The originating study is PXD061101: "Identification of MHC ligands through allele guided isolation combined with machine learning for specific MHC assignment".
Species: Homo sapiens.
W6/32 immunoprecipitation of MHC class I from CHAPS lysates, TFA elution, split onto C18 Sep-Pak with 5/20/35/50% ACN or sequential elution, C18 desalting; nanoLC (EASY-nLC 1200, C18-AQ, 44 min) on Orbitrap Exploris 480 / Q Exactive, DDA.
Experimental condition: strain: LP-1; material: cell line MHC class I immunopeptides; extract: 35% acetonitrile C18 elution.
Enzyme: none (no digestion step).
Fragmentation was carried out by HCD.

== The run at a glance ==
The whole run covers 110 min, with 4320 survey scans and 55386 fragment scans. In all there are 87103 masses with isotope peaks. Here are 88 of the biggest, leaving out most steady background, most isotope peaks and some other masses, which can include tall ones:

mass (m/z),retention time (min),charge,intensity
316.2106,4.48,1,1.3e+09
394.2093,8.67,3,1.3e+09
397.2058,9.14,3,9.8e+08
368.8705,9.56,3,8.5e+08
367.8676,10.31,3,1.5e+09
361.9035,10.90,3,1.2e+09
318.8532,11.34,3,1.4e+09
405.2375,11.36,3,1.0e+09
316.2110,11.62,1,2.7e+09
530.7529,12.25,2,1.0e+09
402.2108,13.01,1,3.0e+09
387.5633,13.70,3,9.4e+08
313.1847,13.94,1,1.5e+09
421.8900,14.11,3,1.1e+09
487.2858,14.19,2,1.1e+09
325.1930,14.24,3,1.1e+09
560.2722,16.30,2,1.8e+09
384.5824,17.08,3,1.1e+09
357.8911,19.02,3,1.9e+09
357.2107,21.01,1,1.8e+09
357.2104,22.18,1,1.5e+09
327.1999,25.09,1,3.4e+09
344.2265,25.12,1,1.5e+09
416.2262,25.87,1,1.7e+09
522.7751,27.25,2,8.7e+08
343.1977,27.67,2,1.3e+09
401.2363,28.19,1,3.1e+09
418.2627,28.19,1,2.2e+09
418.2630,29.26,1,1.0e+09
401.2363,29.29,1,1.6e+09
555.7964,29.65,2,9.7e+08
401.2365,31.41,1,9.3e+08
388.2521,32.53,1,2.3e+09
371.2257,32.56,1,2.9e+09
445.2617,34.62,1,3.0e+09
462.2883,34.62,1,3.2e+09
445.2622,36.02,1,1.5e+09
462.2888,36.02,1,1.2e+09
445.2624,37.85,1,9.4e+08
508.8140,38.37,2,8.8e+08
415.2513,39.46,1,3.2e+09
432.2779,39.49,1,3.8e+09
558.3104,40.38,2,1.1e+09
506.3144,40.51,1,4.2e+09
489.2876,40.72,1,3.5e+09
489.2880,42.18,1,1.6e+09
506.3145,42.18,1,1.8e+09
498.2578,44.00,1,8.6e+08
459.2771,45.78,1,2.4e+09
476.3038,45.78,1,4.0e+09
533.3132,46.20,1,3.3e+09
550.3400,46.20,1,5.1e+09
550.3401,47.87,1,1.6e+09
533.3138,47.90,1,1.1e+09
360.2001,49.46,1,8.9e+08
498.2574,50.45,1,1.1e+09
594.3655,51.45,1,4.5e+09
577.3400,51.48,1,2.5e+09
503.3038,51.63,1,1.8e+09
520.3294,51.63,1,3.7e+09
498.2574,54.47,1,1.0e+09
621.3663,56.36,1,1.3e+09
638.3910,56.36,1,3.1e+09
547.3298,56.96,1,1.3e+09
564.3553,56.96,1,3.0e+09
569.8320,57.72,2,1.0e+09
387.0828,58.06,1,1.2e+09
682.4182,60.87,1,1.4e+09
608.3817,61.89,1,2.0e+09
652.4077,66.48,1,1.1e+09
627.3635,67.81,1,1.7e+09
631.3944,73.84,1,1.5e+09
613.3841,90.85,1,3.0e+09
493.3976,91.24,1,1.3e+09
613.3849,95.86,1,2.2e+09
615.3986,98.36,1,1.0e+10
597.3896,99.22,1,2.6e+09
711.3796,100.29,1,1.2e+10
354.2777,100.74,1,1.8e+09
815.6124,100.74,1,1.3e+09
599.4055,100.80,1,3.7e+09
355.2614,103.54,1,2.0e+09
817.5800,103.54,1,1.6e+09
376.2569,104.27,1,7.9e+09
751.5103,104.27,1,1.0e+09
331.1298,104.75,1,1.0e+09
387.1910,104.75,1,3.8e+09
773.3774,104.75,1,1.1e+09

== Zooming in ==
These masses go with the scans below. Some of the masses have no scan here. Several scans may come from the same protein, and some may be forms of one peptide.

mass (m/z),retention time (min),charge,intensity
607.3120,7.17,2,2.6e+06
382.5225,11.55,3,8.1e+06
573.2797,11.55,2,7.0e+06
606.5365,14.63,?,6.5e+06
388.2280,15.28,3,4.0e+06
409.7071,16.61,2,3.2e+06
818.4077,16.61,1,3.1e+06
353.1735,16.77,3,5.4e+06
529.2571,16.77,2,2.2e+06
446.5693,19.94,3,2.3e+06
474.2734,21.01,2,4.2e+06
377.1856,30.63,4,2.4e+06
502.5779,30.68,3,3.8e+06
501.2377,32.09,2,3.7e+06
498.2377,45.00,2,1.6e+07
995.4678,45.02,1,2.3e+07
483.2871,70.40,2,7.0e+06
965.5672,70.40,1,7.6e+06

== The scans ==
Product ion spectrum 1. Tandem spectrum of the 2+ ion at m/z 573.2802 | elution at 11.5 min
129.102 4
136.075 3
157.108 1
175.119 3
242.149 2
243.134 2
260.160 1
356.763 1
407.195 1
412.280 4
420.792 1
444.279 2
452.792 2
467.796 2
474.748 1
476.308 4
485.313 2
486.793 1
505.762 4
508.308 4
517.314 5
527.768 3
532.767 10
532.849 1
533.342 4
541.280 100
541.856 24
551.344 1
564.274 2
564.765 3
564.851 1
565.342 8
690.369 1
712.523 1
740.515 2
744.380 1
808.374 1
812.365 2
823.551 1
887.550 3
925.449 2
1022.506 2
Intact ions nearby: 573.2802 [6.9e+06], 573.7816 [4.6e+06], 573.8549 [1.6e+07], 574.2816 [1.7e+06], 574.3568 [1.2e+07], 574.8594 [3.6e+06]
Sequence: RLYGGM(ox)NYR
Confidence: 90%
Protein: Kelch-like protein 20 (KLHL20, Q9Y2M5)
Interpreted peaks: y1 (175.119), b7 (808.374), y1-H2O (157.108), y7-CH4SO (812.365), y8-CH4SO (925.449), b7-CH4SO (744.380), prec-CH4SO 2+ (541.280), prec-H2O 2+ (564.274), prec-NH3 2+ (564.765), immonium Y (136.075)

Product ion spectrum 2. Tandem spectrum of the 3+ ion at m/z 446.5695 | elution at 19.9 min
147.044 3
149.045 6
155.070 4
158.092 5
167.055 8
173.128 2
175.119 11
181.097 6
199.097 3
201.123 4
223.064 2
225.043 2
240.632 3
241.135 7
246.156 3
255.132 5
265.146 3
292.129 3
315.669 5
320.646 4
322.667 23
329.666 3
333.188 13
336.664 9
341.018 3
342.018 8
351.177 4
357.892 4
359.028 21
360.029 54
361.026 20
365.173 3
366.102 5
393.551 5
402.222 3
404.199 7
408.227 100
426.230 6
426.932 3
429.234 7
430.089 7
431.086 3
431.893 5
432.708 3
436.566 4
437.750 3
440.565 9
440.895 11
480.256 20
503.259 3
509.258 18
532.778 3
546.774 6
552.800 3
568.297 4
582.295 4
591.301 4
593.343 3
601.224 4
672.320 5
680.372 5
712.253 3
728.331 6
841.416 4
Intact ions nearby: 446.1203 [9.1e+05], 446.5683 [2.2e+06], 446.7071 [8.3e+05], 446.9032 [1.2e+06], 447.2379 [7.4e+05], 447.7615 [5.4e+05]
Sequence: DTRRESLFSAR
Confidence: 99%
Protein: S-geranylgeranyl-glutathione receptor P2RY8 (P2RY8, Q86VZ1)
Interpreted peaks: y1 (175.119), y2 (246.156), y3 (333.188), y4 (480.256), y4 2+ (240.632), y5 (593.343), y6 (680.372), y10 3+ (408.227), b4 2+ (265.146), b5 2+ (329.666), b8 2+ (503.259), b9 2+ (546.774), b10 2+ (582.295), y1-NH3 (158.092), y9-NH3 2+ (552.800), b6-NH3 (728.331), b7-NH3 (841.416), prec-H2O 3+ (440.565), prec-NH3 3+ (440.895)

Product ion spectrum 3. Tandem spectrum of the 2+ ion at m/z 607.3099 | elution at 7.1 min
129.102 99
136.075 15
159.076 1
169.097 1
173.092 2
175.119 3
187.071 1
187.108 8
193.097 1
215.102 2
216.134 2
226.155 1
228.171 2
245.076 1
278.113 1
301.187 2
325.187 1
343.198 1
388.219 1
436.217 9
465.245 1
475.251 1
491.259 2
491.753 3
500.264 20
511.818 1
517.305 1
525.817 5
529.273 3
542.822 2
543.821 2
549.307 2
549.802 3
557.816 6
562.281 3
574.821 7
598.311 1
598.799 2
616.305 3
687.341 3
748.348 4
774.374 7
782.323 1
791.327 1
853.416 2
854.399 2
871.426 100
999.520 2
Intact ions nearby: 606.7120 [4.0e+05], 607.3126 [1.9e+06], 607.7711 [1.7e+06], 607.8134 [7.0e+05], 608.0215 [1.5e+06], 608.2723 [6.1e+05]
Sequence: DVKPSASPQER
Confidence: 99%
Protein: Serine/arginine repetitive matrix protein 2 (SRRM2, Q9UQ35)
Interpreted peaks: y1 (175.119), y4 (529.273), y5 (616.305), y6 (687.341), y7 (774.374), y8 (871.426), y8 2+ (436.217), y9 (999.520), y9 2+ (500.264), y10 2+ (549.802), b2 (215.102), b3 (343.198), y8-H2O (853.416), y8-NH3 (854.399), y9-H2O 2+ (491.259), y9-NH3 2+ (491.753), b3-H2O (325.187), a2 (187.108), prec-NH3 2+ (598.799), SA internal (159.076), KP internal (226.155), VK internal (228.171)

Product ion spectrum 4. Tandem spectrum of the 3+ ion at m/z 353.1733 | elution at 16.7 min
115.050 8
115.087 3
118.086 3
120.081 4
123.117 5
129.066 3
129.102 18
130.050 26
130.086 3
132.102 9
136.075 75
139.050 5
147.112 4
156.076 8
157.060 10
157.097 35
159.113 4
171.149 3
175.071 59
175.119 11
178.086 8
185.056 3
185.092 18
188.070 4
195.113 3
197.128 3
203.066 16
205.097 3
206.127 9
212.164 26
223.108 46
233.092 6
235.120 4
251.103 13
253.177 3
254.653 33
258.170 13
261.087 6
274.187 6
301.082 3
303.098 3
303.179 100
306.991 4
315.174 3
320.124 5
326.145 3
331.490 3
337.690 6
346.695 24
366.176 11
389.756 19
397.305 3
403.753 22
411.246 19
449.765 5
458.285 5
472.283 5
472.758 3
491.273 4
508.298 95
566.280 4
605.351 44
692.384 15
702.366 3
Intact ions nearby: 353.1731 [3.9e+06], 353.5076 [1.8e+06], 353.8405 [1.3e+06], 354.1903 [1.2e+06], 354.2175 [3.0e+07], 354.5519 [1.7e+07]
Sequence: DSYSPPHVR
Confidence: 99%
Protein: Ral GTPase-activating protein subunit beta (RALGAPB, Q86X10)
Interpreted peaks: y1 (175.119), y2 (274.187), y3 (411.246), y3 2+ (206.127), y4 (508.298), y4 2+ (254.653), y5 (605.351), y5 2+ (303.179), y6 (692.384), y6 2+ (346.695), b2 (203.066), y4-NH3 (491.273), y6-H2O 2+ (337.690), b2-H2O (185.056), a2 (175.071), SP-CO internal (157.097), SP internal (185.092), PP internal (195.113), SY-CO internal (223.108), SY-H2O internal (233.092), PH internal (235.120), SY internal (251.103), immonium Y (136.075)

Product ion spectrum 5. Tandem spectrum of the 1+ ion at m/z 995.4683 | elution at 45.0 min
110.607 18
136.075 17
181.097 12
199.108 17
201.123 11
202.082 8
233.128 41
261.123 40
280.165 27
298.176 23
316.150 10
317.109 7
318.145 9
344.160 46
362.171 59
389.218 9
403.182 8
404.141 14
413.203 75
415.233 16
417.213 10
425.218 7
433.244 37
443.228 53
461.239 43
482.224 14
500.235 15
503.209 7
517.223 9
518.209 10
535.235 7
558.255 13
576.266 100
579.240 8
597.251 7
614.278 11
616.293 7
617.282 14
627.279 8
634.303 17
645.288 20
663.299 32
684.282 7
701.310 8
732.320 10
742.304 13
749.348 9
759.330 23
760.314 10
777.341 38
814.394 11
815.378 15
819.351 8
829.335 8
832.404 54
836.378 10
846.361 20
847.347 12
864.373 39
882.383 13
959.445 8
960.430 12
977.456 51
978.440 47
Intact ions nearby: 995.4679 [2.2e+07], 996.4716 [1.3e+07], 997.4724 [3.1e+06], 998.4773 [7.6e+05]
Sequence: YPTVDSNSL
Confidence: 99%
Protein: Serine/arginine repetitive matrix protein 2 (SRRM2, Q9UQ35)
Interpreted peaks: y5 (535.235), y6 (634.303), y8 (832.404), b2 (261.123), b3 (362.171), b4 (461.239), b5 (576.266), b6 (663.299), b7 (777.341), b8 (864.373), y2-H2O (201.123), y4-NH3 (403.182), y5-H2O (517.223), y5-NH3 (518.209), y6-H2O (616.293), y6-NH3 (617.282), y8-H2O (814.394), y8-NH3 (815.378), b4-H2O (443.228), b5-H2O (558.255), b6-H2O (645.288), b7-H2O (759.330), b7-NH3 (760.314), b8-H2O (846.361), b8-NH3 (847.347), a2 (233.128), a4 (433.244), a7 (749.348), a8 (836.378), prec-H2O (977.456), prec-NH3 (978.440), PT-H2O internal (181.097), PT internal (199.108), SN internal (202.082), PTV-H2O internal (280.165), PTV internal (298.176), TVD internal (316.150), DSN internal (317.109), DSNS internal (404.141), PTVD internal (413.203), PTVDS internal (500.235), PTVDSN internal (614.278), immonium Y (136.075)

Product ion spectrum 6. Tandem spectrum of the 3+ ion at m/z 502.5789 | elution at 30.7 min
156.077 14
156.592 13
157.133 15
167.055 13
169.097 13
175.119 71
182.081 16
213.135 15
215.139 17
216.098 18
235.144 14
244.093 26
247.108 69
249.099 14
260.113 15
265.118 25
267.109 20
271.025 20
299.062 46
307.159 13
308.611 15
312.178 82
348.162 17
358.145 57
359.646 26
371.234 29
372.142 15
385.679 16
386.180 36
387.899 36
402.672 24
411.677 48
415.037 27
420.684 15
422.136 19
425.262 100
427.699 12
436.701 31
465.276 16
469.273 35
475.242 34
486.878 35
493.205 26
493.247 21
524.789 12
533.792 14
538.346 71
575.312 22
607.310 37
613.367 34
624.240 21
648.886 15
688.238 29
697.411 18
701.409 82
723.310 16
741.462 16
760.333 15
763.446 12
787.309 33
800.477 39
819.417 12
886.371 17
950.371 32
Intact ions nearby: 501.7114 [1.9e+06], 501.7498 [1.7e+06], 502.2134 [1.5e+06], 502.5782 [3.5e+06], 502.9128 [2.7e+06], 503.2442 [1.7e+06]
Sequence: EYM(ox)EHVYLIHR
Confidence: 99%
Protein: Oxysterol-binding protein-related protein 2 (OSBPL2, Q9H1P3)
Interpreted peaks: y1 (175.119), y2 (312.178), y2 2+ (156.592), y3 (425.262), y3 2+ (213.135), y4 (538.346), y5 (701.409), y6 (800.477), y7 2+ (469.273), y8 2+ (533.792), y9 2+ (607.310), y8-H2O 2+ (524.789), y9-CH4SO 2+ (575.312), b3-H2O (422.136), b5-H2O (688.238), b6-H2O (787.309), b7-H2O (950.371), a2 (265.118)

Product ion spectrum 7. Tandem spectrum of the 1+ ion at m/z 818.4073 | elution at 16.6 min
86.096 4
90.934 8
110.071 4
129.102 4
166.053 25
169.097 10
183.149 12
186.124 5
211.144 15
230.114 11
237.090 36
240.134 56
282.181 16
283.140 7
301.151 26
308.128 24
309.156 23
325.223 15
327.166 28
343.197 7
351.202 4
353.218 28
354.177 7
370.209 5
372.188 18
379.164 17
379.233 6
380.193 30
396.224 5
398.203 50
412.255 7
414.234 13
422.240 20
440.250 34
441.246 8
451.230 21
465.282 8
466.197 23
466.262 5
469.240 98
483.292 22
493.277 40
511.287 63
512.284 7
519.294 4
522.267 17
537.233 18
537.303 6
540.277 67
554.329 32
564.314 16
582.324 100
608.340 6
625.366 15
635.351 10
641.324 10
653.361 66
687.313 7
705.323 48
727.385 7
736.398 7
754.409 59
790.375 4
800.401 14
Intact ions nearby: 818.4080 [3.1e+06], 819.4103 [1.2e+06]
Sequence: IPAASAAAM(ox)
Confidence: 99%
Protein: Serine/arginine repetitive matrix protein 2 (SRRM2, Q9UQ35)
Interpreted peaks: y1 (166.053), y2 (237.090), y3 (308.128), y4 (379.164), y5 (466.197), y6 (537.233), y8 (705.323), b2 (211.144), b3 (282.181), b4 (353.218), b5 (440.250), b6 (511.287), b7 (582.324), b8 (653.361), y8-CH4SO (641.324), y8-H2O (687.313), b5-H2O (422.240), b6-H2O (493.277), b7-H2O (564.314), b8-H2O (635.351), a2 (183.149), a4 (325.223), a5 (412.255), a6 (483.292), a7 (554.329), a8 (625.366), prec-CH4SO (754.409), prec-H2O (800.401), PA internal (169.097), AAS internal (230.114), PAA internal (240.134), AASA internal (301.151), PAAS internal (327.166), PAASA internal (398.203), PAASAA internal (469.240), immonium L/I (86.096)

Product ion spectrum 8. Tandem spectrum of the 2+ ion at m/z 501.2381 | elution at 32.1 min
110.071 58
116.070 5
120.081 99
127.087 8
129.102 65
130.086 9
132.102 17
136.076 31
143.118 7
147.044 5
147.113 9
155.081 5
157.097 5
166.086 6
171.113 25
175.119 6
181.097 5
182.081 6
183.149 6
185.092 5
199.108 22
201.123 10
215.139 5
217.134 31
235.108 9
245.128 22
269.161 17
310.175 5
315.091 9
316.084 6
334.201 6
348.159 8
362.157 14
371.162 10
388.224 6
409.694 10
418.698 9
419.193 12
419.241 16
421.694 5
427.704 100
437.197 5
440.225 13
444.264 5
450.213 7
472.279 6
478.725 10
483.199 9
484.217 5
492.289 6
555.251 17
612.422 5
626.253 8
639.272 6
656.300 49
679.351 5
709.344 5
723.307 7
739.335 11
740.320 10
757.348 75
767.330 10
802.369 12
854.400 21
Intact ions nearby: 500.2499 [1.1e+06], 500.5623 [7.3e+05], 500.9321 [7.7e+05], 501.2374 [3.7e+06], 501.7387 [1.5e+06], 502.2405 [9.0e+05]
Sequence: FPTTDGNHL
Confidence: 99%
Protein: Inositol polyphosphate-4-phosphatase type I A (INPP4A, Q96PE3)
Interpreted peaks: y1 (132.102), y2 (269.161), y4 (440.225), y5 (555.251), y6 (656.300), y7 (757.348), y8 (854.400), y8 2+ (427.704), b2 (245.128), y6-NH3 (639.272), y7-H2O (739.335), y7-NH3 (740.320), y8-H2O 2+ (418.698), y8-NH3 2+ (419.193), a2 (217.134), PT-CO internal (171.113), PT-H2O internal (181.097), PT internal (199.108), immonium H (110.071), immonium F (120.081)

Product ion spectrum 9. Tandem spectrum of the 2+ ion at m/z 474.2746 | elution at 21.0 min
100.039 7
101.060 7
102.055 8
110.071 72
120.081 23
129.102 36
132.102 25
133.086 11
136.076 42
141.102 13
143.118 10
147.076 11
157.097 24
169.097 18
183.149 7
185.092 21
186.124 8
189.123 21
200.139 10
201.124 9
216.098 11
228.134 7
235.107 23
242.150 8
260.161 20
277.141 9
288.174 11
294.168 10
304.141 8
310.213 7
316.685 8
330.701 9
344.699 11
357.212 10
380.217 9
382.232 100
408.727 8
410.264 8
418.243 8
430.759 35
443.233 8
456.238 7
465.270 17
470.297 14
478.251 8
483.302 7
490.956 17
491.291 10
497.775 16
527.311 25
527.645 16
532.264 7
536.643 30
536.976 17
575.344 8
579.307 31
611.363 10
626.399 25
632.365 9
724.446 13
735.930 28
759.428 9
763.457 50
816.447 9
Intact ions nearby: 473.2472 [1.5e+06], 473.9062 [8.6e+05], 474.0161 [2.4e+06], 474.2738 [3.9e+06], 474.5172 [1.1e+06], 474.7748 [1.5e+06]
Sequence: SPHRPLAGL
Confidence: 99%
Protein: Man(5)GlcNAc(2)-PP-dolichol translocation protein RFT1 (RFT1, Q96AA3)
Interpreted peaks: y1 (132.102), y2 (189.123), y3 (260.161), y5 (470.297), y6 (626.399), y7 (763.457), y7 2+ (382.232), y8 2+ (430.759), b2 (185.092), b4 (478.251), b6 2+ (344.699), b7 (759.428), b7 2+ (380.217), b8 (816.447), b8 2+ (408.727), y3-H2O (242.150), b3-H2O (304.141), a2 (157.097), prec-H2O 2+ (465.270), HR internal (294.168), immonium H (110.071)

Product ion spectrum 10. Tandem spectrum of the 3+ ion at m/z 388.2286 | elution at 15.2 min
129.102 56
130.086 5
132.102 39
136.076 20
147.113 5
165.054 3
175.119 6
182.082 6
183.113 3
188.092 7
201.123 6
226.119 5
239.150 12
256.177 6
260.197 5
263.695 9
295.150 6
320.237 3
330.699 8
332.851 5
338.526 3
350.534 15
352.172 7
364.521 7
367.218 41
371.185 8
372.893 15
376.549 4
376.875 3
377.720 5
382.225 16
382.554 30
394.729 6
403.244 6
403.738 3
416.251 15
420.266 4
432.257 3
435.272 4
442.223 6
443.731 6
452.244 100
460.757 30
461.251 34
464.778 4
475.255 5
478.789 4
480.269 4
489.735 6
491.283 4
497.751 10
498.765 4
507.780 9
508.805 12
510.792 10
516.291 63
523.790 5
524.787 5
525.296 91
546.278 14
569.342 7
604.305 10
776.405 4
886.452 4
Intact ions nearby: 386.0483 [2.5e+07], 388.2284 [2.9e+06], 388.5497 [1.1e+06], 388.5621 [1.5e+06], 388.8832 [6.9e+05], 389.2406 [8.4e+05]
Sequence: VRFTRQDKL
Confidence: 99%
Protein: Zinc finger and BTB domain-containing protein 7A (ZBTB7A, O95365) (or a close relative)
Interpreted peaks: y1 (132.102), y2 (260.197), b2 (256.177), b3 (403.244), b5 2+ (330.699), b6 2+ (394.729), b7 2+ (452.244), b8 2+ (516.291), y8-NH3 2+ (523.790), b2-NH3 (239.150), b7-NH3 (886.452), b7-NH3 2+ (443.731), b8-NH3 2+ (507.780), prec-H2O 3+ (382.225), prec-NH3 3+ (382.554)

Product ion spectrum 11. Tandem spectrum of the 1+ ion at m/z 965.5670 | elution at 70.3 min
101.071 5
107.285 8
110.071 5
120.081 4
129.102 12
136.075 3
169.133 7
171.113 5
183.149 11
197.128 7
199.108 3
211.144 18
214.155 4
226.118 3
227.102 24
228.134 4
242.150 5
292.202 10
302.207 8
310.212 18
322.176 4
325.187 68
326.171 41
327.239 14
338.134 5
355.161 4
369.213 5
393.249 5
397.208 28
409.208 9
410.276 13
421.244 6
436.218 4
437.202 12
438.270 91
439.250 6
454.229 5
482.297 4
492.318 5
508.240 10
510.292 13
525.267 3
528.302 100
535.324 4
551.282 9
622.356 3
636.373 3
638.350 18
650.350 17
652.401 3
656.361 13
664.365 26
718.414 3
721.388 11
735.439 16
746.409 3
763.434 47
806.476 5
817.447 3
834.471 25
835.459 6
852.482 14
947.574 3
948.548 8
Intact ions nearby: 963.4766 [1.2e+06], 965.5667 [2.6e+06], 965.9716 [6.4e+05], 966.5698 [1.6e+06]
Sequence: LPVQPEVAL
Confidence: 99%
Protein: Serine/arginine repetitive matrix protein 2 (SRRM2, Q9UQ35)
Interpreted peaks: y3 (302.207), y5 (528.302), y6 (656.361), y8 (852.482), b2 (211.144), b3 (310.212), b4 (438.270), b5 (535.324), b6 (664.365), b7 (763.434), b8 (834.471), y5-H2O (510.292), y6-H2O (638.350), y8-NH3 (835.459), b4-NH3 (421.244), b7-NH3 (746.409), b8-NH3 (817.447), a2 (183.149), a4 (410.276), a6 (636.373), a7 (735.439), a8 (806.476), prec-NH3 (948.548), PV-CO internal (169.133), VA internal (171.113), PV internal (197.128), PE-CO internal (199.108), QP internal (226.118), PE internal (227.102), VQ internal (228.134), PVQ internal (325.187), PEV internal (326.171), QPE internal (355.161), PEVA internal (397.208), VQPE internal (454.229), PVQPE internal (551.282), PVQPEV internal (650.350), immonium Q (101.071)

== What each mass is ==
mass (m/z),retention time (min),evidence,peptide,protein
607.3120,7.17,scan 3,DVKPSASPQER,SRRM2
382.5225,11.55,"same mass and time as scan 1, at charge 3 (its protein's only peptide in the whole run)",RLYGGM(ox)NYR,KLHL20 (rests on one peptide)
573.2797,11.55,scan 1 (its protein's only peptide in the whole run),RLYGGM(ox)NYR,KLHL20 (rests on one peptide)
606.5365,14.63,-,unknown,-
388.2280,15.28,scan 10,VRFTRQDKL,ZBTB7A (or a close relative)
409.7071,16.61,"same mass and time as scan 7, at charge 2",IPAASAAAM(ox),SRRM2
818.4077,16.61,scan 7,IPAASAAAM(ox),SRRM2
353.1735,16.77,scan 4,DSYSPPHVR,RALGAPB
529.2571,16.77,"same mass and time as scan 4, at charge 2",DSYSPPHVR,RALGAPB
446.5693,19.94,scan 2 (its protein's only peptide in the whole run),DTRRESLFSAR,P2RY8 (rests on one peptide)
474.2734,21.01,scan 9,SPHRPLAGL,RFT1
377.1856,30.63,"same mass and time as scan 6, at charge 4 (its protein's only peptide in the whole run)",EYM(ox)EHVYLIHR,OSBPL2 (rests on one peptide)
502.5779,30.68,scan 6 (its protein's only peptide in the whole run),EYM(ox)EHVYLIHR,OSBPL2 (rests on one peptide)
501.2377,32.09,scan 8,FPTTDGNHL,INPP4A
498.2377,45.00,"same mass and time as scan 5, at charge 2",YPTVDSNSL,SRRM2
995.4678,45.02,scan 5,YPTVDSNSL,SRRM2
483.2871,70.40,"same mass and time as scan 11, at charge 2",LPVQPEVAL,SRRM2
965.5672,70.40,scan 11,LPVQPEVAL,SRRM2

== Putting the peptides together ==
- Scans 3, 5, 7 and 11: 4 peptides of Serine/arginine repetitive matrix protein 2 (SRRM2, Q9UQ35). These scans cover residues 1145-1153, 1546-1556, 2232-2240 and 2568-2576 of its 2752 residues.